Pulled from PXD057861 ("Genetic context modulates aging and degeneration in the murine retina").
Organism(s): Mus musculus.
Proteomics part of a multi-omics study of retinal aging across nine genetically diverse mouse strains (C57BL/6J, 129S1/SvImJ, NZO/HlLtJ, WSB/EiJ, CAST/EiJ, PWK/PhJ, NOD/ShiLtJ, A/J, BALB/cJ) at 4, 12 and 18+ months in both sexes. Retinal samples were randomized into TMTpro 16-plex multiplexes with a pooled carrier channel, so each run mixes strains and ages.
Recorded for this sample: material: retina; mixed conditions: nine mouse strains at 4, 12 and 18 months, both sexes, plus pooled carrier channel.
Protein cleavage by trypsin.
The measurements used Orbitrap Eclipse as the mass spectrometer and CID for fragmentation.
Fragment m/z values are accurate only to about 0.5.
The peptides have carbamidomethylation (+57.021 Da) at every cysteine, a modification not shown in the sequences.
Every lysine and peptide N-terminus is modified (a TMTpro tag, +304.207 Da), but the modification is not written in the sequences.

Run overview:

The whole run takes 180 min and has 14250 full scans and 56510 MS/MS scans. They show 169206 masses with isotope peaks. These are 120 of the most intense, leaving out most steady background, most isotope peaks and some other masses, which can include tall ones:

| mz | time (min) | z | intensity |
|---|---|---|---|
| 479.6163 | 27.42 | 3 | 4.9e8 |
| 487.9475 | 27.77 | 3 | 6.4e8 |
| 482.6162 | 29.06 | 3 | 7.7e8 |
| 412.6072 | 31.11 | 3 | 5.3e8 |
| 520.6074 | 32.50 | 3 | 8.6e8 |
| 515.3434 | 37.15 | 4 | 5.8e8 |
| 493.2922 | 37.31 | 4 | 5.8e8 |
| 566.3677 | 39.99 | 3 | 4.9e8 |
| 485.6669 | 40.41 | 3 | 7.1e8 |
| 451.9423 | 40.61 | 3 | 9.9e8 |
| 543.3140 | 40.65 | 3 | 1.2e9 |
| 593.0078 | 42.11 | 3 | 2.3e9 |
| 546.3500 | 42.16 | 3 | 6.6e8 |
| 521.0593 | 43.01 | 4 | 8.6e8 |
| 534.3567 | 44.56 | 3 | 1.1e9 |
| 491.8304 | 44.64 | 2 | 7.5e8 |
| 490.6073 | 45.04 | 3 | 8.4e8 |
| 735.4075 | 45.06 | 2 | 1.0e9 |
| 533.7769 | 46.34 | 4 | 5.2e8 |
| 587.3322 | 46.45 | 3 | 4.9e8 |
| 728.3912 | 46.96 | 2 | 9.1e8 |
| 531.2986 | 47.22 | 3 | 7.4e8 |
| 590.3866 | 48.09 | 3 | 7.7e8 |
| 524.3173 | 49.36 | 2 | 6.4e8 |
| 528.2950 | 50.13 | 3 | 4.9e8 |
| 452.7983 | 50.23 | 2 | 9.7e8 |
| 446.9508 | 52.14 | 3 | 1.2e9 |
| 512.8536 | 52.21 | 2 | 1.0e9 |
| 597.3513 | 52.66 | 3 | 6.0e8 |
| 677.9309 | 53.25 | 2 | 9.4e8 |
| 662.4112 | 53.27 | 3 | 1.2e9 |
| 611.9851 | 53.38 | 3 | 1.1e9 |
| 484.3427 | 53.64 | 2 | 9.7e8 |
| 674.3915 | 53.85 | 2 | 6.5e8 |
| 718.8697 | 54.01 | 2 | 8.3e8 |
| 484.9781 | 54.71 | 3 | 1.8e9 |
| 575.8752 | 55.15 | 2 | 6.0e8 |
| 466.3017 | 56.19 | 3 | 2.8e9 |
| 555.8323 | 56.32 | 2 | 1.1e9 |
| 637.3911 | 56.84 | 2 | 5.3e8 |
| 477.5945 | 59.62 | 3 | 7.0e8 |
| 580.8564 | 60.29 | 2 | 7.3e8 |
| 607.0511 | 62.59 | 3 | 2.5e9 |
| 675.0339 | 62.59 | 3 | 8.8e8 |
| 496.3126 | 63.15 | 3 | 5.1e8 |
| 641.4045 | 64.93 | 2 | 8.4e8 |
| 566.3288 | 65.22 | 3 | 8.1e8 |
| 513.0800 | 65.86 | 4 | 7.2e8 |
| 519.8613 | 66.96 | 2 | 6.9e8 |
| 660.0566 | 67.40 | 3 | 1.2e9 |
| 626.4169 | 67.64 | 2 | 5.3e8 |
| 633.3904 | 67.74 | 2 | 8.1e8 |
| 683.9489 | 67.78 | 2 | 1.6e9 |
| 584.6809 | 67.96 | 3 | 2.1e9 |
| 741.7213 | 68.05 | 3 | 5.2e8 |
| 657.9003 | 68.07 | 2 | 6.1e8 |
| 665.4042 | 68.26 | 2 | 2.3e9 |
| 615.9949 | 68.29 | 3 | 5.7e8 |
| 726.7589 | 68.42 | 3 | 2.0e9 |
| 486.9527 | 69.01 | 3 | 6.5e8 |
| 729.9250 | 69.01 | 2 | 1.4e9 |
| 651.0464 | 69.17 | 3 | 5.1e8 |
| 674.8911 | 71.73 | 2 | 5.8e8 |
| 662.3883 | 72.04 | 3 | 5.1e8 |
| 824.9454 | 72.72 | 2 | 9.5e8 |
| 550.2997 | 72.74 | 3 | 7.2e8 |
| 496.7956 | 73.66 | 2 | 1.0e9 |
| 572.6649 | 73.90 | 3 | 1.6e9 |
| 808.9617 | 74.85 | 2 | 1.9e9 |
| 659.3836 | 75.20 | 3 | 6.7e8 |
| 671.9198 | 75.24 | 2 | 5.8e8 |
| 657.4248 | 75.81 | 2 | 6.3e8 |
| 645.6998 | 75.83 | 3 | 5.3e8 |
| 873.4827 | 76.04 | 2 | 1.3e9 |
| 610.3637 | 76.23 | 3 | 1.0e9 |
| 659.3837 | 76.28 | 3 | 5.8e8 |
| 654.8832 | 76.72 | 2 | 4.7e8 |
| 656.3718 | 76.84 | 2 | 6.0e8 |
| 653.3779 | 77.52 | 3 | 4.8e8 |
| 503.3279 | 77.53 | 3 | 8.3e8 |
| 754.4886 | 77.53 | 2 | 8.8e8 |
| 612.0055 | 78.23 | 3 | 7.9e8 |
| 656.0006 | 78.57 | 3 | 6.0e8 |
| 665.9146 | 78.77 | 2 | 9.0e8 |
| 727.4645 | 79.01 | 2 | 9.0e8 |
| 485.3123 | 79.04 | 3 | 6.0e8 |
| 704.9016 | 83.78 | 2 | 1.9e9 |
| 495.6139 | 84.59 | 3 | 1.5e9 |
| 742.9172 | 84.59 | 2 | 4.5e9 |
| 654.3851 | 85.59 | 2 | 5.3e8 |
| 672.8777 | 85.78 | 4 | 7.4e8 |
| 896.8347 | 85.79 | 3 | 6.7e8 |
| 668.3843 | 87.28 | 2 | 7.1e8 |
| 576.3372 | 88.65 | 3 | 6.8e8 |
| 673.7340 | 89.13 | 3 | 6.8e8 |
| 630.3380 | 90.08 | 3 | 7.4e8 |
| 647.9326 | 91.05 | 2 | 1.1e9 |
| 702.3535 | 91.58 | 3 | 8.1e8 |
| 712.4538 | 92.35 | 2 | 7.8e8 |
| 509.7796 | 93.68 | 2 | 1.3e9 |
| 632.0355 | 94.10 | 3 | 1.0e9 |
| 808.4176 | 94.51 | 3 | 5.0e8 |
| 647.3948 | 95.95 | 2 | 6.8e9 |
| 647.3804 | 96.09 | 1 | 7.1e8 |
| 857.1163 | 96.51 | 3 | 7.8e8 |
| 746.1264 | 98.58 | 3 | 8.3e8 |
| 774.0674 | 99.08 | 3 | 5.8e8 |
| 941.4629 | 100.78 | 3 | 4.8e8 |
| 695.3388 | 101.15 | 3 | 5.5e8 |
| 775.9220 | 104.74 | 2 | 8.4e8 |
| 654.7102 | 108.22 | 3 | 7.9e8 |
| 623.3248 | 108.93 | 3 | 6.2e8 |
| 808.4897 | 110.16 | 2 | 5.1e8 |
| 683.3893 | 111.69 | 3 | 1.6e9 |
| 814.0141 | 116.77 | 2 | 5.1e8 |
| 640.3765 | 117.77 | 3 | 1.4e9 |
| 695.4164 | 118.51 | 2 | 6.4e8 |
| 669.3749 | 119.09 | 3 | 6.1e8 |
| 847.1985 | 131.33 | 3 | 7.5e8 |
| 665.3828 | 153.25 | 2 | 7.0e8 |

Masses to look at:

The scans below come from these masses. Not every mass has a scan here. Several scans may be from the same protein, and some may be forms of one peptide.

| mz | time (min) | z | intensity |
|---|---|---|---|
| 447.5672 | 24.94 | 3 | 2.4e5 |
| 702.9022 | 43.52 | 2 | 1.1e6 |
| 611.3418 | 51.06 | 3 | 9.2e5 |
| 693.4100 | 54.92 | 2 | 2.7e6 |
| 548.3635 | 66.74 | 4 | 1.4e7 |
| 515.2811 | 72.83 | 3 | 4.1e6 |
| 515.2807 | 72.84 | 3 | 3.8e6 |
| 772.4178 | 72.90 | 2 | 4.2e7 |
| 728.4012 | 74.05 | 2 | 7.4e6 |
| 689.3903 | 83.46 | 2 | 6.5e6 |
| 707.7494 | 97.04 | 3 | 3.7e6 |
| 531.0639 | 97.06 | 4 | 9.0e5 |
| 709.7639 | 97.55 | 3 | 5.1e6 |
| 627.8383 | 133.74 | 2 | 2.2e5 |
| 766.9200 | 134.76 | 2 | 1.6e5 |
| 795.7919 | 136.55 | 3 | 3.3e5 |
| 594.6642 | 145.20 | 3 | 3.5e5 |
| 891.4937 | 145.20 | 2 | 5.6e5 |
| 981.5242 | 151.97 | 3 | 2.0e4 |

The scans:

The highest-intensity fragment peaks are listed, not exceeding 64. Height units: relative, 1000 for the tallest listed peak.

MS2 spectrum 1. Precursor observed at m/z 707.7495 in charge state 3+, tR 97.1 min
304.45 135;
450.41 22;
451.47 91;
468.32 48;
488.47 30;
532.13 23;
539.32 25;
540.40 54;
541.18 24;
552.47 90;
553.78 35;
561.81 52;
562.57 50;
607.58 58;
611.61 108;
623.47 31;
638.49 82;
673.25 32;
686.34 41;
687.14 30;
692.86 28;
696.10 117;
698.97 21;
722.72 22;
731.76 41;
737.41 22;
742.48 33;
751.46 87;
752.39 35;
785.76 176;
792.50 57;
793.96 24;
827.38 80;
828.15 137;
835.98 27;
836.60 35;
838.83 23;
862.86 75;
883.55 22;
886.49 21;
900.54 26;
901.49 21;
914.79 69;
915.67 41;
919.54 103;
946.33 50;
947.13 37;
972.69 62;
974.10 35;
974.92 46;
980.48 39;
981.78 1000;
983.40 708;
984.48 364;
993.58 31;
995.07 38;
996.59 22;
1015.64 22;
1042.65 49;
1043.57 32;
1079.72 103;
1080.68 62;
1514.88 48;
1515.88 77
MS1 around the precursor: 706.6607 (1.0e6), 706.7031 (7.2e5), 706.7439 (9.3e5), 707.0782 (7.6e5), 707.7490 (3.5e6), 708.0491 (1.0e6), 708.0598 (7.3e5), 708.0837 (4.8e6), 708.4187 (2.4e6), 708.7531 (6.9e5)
Likeliest peptide: YAVLYQPLFDKR
Chance of being right: 0.90
Also possible: n/a
Ions assigned:
y2++	304.45
b1	468.32
b2	539.32
y6++	540.40
y11+++	552.47
y2	607.58
b3	638.49
y3	722.72
y9++	742.48
b4	751.46
b4 M+1	752.39
b5	914.79
b5 M+1	915.67
b11++	974.10
b6	1042.65
b6 M+1	1043.57
y6	1079.72
y6 M+1	1080.68
b10	1514.88

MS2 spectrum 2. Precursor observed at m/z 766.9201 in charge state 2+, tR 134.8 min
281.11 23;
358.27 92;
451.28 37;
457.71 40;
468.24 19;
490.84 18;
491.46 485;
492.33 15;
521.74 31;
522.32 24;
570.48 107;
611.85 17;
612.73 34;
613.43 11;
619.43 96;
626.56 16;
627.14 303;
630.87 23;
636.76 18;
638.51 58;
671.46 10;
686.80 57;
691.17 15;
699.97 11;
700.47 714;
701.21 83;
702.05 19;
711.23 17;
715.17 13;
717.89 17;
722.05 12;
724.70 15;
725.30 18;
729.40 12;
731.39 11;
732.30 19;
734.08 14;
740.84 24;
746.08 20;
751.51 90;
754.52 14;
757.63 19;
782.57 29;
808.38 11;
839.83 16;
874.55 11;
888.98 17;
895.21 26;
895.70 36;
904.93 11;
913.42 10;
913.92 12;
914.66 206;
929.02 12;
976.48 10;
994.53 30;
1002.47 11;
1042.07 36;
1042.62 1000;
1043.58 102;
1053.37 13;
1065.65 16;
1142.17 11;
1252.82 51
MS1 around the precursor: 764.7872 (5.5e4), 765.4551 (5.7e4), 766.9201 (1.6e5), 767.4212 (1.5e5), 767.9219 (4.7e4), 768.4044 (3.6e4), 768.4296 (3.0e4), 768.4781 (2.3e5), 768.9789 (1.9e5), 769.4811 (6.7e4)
Compared with scan 1, the neutral mass is about 588.40 Da lighter. Recurring here: that scan's b3, b4, b5 and b6. Moved by the same mass: that scan's y6 to 491.46 (y4 here).
Likeliest peptide: YAVLYQPLFD
Chance of being right: 0.99
Also possible: n/a
Ions assigned:
y2	281.11
y4	491.46
y4 M+1	492.33
y5	619.43
b3	638.51
b4	751.51
y6	782.57
y7	895.70
b5	914.66
y8	994.53
b6	1042.62
b6 M+1	1043.58
b8	1252.82

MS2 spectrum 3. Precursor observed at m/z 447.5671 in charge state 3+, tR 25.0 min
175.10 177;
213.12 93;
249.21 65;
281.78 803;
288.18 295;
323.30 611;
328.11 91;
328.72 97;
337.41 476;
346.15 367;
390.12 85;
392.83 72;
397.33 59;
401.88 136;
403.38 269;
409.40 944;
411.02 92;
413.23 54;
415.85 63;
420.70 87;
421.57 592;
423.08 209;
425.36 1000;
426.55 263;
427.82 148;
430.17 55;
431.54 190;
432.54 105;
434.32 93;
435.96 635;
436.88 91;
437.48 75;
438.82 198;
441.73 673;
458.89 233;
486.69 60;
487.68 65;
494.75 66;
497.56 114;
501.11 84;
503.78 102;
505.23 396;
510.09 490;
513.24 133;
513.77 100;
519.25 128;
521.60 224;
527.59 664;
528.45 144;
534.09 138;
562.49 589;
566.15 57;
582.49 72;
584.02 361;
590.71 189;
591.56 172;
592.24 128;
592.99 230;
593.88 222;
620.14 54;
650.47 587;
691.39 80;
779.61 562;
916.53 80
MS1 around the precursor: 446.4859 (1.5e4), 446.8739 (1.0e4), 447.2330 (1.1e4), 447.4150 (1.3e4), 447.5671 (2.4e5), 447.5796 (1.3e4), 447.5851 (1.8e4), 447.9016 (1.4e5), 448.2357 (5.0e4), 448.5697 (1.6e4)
Likeliest peptide: DTEEHHLR
Chance of being right: 0.99
Also possible: n/a
Ions assigned:
y1	175.10
y4++	281.78
y2	288.18
y5++	346.15
y6++	411.02
y3	425.36
y3 M+1	426.55
p-H2O+++	441.73
b5++	458.89
b2	521.60
b6++	527.59
y4	562.49
b7++	584.02
b3	650.47
y5	691.39
b4	779.61
b5	916.53

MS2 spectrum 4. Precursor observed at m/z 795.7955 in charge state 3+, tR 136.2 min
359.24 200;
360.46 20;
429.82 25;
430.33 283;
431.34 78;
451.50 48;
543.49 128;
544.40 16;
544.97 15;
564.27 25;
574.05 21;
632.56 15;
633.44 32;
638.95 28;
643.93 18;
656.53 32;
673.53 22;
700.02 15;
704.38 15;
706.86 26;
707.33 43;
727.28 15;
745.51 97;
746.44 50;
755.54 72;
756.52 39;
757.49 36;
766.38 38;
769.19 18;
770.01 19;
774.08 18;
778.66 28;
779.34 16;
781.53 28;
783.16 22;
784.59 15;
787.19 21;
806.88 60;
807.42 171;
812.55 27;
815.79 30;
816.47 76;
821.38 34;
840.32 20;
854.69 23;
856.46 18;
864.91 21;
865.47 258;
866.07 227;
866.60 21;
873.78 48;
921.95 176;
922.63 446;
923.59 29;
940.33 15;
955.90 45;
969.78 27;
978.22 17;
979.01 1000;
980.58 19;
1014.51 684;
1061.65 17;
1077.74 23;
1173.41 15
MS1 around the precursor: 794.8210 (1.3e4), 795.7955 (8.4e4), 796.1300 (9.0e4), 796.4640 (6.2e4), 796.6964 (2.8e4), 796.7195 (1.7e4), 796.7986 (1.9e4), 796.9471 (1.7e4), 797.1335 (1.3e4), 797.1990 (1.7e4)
Likeliest peptide: IVVEPPDAASFTVVLLAPSR
Chance of being right: 0.90
Also possible: n/a
Ions assigned:
y3	359.24
y4	430.33
y4 M+1	431.34
y5	543.49
y5 M+1	544.40
b10-H2O++	633.44
y6	656.53
b4	745.51
b4 M+1	746.44
y7	755.54
y7 M+1	756.52
b13-H2O++ or b13-NH3++	807.42
y8	854.69
b14++	865.47
b15++	921.95
b16++	979.01
b17++	1014.51

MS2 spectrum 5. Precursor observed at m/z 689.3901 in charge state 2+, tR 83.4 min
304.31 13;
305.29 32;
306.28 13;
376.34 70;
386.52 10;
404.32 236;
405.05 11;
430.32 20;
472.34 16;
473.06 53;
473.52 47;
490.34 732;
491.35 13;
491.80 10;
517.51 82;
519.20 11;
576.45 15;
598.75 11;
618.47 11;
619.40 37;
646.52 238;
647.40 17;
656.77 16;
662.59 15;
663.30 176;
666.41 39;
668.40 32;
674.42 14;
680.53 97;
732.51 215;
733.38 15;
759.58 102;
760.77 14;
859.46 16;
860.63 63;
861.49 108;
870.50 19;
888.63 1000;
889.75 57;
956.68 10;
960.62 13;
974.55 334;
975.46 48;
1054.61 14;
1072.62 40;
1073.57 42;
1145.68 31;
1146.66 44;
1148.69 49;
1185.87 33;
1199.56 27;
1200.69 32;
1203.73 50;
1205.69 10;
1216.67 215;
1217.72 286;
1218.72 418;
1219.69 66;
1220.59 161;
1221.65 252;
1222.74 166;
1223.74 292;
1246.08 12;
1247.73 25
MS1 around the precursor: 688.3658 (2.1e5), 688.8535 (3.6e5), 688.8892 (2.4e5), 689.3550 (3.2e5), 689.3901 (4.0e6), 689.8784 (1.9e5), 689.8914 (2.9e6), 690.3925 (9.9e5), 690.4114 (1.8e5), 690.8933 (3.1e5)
Likeliest peptide: VLELEPSMR
Chance of being right: 0.99
Also possible: n/a
Ions assigned:
b1	404.32
y4	490.34
y4 M+1	491.35
b2	517.51
y5	619.40
b3	646.52
b3 M+1	647.40
p-H2O++	680.53
y6	732.51
y6 M+1	733.38
b4	759.58
b4 M+1	760.77
a5	860.63
y7	861.49
b5	888.63
b5 M+1	889.75
y8	974.55
y8 M+1	975.46
b7	1072.62
b8-H2O	1185.87
b8	1203.73

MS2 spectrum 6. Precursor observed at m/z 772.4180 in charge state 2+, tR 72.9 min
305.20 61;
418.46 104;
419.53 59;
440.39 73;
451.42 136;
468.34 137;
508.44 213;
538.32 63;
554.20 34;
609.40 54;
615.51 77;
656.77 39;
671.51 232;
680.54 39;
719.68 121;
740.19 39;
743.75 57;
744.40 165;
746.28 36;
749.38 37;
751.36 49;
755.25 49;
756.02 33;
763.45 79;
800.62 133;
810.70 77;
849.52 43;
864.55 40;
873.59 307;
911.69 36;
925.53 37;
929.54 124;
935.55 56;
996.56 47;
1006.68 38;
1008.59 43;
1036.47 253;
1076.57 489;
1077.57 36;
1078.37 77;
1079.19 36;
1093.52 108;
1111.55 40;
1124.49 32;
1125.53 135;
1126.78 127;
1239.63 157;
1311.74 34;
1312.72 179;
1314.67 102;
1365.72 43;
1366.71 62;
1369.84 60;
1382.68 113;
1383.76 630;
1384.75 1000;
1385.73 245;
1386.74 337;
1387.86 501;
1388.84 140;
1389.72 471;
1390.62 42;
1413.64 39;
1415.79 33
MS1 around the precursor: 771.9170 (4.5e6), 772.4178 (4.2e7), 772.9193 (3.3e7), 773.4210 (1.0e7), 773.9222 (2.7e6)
Likeliest peptide: YFEEYGK
Chance of being right: 0.99
Also possible: n/a
Ions assigned:
a1	440.39
y1	451.42
b1	468.34
y2	508.44
b2	615.51
y3	671.51
b3	744.40
p-H2O++	763.45
y4	800.62
b4	873.59
y5	929.54
a5	1008.59
b5	1036.47
y6	1076.57
y6 M+1	1077.57
b6	1093.52

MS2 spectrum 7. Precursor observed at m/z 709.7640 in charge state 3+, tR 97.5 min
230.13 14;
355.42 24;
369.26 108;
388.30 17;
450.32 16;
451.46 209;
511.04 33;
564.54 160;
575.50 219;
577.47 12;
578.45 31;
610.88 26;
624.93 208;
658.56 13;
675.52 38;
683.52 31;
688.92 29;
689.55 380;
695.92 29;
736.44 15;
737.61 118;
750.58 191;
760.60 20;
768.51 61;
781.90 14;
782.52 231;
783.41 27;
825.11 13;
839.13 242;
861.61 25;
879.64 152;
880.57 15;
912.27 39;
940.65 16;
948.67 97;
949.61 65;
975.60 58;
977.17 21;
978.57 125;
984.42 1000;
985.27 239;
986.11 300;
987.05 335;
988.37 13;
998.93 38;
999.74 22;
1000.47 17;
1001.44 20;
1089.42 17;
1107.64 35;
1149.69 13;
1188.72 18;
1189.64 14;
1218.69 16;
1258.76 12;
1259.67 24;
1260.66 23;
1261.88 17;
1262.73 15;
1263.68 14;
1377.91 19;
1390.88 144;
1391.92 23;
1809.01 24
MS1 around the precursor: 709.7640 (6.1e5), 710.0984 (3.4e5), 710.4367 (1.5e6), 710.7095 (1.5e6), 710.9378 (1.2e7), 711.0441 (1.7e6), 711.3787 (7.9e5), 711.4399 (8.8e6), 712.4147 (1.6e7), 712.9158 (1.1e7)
Likeliest peptide: KPWEVEWLK
Chance of being right: 0.99
Also possible: n/a
Ions assigned:
b1++	369.26
y1	451.46
b3++	511.04
y2	564.54
b4++	575.50
b5++	624.93
b6++	689.55
y8++	695.92
b1	737.61
y3	750.58
b7++	782.52
b8++	839.13
y4-H2O	861.61
y4	879.64
y4 M+1	880.57
y5	978.57
y6	1107.64
b4	1149.69
b6	1377.91
y8	1390.88
y8 M+1	1391.92

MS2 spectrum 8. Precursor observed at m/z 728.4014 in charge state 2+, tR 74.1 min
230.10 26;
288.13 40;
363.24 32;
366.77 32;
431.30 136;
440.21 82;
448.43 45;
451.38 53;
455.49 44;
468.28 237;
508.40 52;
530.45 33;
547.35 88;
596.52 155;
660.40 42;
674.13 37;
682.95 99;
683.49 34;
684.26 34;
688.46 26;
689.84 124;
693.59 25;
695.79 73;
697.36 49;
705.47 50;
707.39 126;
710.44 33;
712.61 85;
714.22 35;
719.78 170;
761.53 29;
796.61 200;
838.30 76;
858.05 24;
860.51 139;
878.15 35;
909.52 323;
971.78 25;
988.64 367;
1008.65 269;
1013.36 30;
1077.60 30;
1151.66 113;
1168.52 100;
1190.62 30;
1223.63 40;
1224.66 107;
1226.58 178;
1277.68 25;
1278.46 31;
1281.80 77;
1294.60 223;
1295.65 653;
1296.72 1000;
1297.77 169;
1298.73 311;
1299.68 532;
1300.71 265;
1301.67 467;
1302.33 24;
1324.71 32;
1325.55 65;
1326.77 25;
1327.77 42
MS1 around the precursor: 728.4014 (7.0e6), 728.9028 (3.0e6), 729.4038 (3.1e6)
Likeliest peptide: YQEAIVCLR
Chance of being right: 0.99
Also possible: n/a
Ions assigned:
y2	288.13
a1	440.21
b1	468.28
y4	547.35
b2	596.52
y5	660.40
a3	697.36
b3-H2O	707.39
p-H2O++	719.78
b4	796.61
y7	860.51
b5	909.52
y8	988.64
b6	1008.65
b7-NH3	1151.66
b7	1168.52
b8	1281.80

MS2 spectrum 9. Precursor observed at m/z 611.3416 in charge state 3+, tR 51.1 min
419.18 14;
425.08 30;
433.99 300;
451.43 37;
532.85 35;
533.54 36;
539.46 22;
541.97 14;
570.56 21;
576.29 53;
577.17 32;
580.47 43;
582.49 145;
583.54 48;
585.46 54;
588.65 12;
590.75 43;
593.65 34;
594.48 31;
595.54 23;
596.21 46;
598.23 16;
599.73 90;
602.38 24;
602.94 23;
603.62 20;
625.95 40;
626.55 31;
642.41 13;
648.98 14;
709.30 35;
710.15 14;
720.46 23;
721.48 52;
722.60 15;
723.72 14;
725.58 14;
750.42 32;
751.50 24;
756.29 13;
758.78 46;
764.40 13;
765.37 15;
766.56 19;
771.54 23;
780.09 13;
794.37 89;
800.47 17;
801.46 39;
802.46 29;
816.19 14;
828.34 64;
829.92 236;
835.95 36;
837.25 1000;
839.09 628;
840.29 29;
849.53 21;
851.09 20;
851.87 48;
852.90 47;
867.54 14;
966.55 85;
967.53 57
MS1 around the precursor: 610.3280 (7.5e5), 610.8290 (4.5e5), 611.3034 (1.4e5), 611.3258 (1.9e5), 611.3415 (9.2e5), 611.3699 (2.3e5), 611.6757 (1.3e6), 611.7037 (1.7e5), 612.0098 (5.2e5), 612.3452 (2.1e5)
Likeliest peptide: SFGLGAEQRPPAAAR
Chance of being right: 0.99
Also possible: n/a
Ions assigned:
y8++	433.99
y6	582.49
y6 M+1	583.54
b3	596.21
b4	709.30
b4 M+1	710.15
b13++	794.37
b14++	829.92
b6	837.25
b7	966.55
b7 M+1	967.53

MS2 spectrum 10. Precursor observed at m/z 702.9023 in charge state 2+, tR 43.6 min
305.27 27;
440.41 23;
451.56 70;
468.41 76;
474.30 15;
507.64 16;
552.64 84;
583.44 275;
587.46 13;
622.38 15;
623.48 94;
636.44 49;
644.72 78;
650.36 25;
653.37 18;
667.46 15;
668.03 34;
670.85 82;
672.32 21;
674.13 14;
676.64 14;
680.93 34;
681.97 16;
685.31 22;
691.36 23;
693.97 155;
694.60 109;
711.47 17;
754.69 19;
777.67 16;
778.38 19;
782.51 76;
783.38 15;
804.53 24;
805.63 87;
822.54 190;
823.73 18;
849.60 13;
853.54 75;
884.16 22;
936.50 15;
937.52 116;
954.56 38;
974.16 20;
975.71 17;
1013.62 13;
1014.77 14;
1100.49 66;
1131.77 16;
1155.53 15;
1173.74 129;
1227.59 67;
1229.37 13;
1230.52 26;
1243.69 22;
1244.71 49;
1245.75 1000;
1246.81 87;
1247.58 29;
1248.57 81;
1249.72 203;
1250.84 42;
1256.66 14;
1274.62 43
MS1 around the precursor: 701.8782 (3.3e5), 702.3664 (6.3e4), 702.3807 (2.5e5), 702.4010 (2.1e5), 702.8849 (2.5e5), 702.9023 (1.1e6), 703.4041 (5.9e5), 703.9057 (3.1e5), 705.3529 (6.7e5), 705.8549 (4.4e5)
Likeliest peptide: YDQAATK
Chance of being right: 0.99
Also possible: n/a
Ions assigned:
a1	440.41
y1	451.56
b1	468.41
y2	552.64
b2	583.44
y3	623.48
p-H2O++	693.97
b4	782.51
b4 M+1	783.38
y5-H2O	804.53
y5-NH3	805.63
y5	822.54
y5 M+1	823.73
b5	853.54
y6 or b6-NH3	937.52
b6	954.56

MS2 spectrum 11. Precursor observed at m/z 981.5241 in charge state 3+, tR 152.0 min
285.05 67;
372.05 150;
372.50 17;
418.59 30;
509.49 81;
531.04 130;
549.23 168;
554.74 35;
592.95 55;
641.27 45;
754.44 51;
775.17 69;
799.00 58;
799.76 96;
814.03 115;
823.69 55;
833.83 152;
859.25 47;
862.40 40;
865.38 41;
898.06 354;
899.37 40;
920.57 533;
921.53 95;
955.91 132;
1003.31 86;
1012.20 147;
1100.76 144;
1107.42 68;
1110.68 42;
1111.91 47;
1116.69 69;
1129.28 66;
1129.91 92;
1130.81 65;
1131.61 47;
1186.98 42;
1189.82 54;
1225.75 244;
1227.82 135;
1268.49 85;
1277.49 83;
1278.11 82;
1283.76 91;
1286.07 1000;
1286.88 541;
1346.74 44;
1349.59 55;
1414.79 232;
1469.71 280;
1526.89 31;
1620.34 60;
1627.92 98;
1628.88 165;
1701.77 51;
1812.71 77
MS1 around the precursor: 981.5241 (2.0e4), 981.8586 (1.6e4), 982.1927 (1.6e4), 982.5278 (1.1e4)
Likeliest peptide: LSSSFGNLDPFGTGQPLPPLQIPQQ
Chance of being right: 0.90
Also possible: n/a
Ions assigned:
y3	372.05
y7	823.69
b14-H2O++	833.83
b6-H2O	865.38
b15-H2O++	898.06
y8	920.57
y8 M+1	921.53
b16++	955.91
b17-H2O++	1003.31
b17++	1012.20
b8	1110.68
b9	1225.75
b22-H2O++	1277.49
b22++	1286.07
b11	1469.71
b12	1526.89
b13	1627.92

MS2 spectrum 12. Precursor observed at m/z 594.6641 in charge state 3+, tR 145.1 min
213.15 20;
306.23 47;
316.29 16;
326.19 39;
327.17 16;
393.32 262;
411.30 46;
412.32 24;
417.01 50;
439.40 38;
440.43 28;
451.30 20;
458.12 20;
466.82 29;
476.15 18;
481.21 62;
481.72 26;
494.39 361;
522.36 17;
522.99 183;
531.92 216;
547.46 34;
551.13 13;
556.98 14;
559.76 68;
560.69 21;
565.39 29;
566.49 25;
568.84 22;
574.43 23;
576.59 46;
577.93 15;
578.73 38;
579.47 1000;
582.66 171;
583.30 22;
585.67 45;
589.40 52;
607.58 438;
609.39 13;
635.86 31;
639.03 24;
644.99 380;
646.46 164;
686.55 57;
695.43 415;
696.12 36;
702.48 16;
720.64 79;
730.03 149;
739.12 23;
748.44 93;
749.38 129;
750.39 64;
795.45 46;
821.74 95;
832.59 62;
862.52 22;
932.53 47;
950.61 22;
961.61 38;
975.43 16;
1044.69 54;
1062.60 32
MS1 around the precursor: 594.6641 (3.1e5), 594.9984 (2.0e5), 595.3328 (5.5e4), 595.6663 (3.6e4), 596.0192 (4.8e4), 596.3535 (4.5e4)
Likeliest peptide: LEVWETLLTSMR
Chance of being right: 0.99
Also possible: n/a
Ions assigned:
y2	306.23
y3	393.32
y7++	411.30
y4	494.39
b6-H2O++	522.99
b6++	531.92
b2	547.46
y9++	568.84
b7-H2O++	579.47
y5-H2O	589.40
y5	607.58
b8++	644.99
b3	646.46
b9++	695.43
y6	720.64
b10-H2O++	730.03
b10++	739.12
y7	821.74
b4	832.59
y8	950.61
b5	961.61
b6-H2O	1044.69
b6	1062.60

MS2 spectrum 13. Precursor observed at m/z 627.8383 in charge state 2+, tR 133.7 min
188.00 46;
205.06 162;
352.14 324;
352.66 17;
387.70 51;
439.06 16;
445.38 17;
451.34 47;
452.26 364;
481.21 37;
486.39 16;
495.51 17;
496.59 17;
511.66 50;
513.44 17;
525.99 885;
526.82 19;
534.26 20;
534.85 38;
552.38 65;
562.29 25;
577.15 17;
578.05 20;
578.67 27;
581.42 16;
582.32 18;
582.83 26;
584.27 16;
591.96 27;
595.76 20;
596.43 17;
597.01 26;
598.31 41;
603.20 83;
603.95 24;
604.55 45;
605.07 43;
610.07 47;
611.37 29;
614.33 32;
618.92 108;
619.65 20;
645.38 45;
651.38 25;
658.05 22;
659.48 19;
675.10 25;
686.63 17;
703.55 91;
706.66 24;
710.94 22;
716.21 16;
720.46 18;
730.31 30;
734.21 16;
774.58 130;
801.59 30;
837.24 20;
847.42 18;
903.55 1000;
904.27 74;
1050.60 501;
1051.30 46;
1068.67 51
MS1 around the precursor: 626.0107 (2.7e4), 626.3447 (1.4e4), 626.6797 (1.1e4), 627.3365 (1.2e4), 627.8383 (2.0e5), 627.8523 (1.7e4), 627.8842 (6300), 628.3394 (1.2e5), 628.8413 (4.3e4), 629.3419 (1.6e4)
Likeliest peptide: LGEVAEFW
Chance of being right: 0.99
Also possible: n/a
Ions assigned:
y1	205.06
y2	352.14
y3	481.21
y4	552.38
b3	604.55
p-H2O++	618.92
y5	651.38
b4	703.55
b5	774.58
b6	903.55
b7	1050.60

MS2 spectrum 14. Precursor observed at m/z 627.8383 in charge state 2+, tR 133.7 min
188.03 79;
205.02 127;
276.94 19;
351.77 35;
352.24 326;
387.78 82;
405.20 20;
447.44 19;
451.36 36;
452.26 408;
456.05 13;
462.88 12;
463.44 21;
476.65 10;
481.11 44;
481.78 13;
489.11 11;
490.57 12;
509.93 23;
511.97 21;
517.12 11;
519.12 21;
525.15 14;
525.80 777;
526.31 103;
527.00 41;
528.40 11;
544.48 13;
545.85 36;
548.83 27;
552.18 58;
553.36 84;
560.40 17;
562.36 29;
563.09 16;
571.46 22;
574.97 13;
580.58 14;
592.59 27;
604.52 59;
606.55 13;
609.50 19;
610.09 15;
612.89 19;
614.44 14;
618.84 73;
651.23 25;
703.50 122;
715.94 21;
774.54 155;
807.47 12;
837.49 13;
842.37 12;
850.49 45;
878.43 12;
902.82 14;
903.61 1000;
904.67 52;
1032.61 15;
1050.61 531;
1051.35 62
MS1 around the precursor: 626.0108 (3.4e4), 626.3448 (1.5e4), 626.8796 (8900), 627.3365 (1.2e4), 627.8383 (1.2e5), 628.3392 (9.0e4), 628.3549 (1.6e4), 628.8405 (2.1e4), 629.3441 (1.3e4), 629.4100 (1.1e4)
Same precursor as scan 13 and at about the same time. Shared peaks include that scan's b5, b6, b7, y1, y2, y3, y4 and y5.
Likeliest peptide: LGEVAEFW
Chance of being right: 0.99
Also possible: n/a
Ions assigned:
y1	205.02
y2	352.24
y3	481.11
y4	552.18
b3	604.52
p-H2O++	618.84
y5	651.23
b4	703.50
b5	774.54
b6	903.61
b6 M+1	904.67
b7	1050.61

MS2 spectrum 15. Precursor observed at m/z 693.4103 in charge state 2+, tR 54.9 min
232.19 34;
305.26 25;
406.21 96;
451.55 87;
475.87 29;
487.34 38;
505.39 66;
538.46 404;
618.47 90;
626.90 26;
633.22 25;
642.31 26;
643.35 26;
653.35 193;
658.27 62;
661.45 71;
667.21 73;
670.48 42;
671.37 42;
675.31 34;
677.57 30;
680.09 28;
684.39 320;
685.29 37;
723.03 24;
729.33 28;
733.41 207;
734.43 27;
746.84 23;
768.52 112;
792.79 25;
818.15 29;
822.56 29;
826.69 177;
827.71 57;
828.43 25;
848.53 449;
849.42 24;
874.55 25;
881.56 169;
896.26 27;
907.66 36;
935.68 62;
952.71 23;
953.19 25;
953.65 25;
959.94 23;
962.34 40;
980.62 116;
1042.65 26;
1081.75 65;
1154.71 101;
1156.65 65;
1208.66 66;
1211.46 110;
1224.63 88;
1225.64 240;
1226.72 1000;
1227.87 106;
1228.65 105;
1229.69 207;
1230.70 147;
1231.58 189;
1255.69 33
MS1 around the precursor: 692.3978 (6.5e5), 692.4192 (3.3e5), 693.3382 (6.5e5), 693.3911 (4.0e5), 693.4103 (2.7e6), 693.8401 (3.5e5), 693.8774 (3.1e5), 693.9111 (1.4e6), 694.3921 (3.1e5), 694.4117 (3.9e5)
Likeliest peptide: TVIDDSK
Chance of being right: 0.99
Also possible: n/a
Ions assigned:
b1	406.21
y1	451.55
b2-H2O	487.34
b2	505.39
y2	538.46
b3	618.47
y3	653.35
p-H2O++	684.39
b4	733.41
b4 M+1	734.43
y4	768.52
b5	848.53
b5 M+1	849.42
y5	881.56
b6	935.68
y6	980.62

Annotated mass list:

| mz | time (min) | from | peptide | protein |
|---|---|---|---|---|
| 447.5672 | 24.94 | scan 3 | DTEEHHLR | Hnrnpa2b1 (or a close relative) |
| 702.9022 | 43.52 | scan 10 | YDQAATK | Aipl1 |
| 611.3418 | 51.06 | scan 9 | SFGLGAEQRPPAAAR | Adnp |
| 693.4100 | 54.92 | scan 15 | TVIDDSK | Aipl1 |
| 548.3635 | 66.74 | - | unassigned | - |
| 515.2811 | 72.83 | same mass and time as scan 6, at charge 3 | YFEEYGK | Hnrnpa2b1 |
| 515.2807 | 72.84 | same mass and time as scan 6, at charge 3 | YFEEYGK | Hnrnpa2b1 |
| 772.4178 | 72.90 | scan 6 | YFEEYGK | Hnrnpa2b1 |
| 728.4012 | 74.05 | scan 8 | YQEAIVCLR | Aipl1 |
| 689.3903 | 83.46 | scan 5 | VLELEPSMR | Aipl1 |
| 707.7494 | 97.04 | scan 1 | YAVLYQPLFDKR | Nap1l1 |
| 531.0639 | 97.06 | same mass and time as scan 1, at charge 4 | YAVLYQPLFDKR | Nap1l1 |
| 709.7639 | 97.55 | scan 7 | KPWEVEWLK | Aipl1 |
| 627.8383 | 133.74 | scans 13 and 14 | LGEVAEFW | Aipl1 |
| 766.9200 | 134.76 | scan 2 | YAVLYQPLFD | Nap1l1 |
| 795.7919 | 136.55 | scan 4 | IVVEPPDAASFTVVLLAPSR | Rasgrf2 |
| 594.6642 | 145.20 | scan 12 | LEVWETLLTSMR | Aipl1 |
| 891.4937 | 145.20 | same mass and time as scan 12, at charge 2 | LEVWETLLTSMR | Aipl1 |
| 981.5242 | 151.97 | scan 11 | LSSSFGNLDPFGTGQPLPPLQIPQQ | Sec31a |

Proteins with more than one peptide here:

- Scans 1 and 2: 2 peptides of Nucleosome assembly protein 1-like 1 (Nap1l1, P28656). These scans cover residues 106-117 of its 391 residues.
- Scans 3 and 6: 2 peptides of Heterogeneous nuclear ribonucleoproteins A2/B1 (Hnrnpa2b1, O88569). These scans cover residues 122-129 and 131-137 of its 353 residues. 1 of the peptides could also come from a close relative.
- Scans 5, 7, 8, 10, 12, 13, 14 and 15: 7 peptides of Aryl-hydrocarbon-interacting protein-like 1 (Aipl1, Q924K1). These scans cover residues 47-53, 69-88, 194-209, 216-224 and 290-298 of its 328 residues.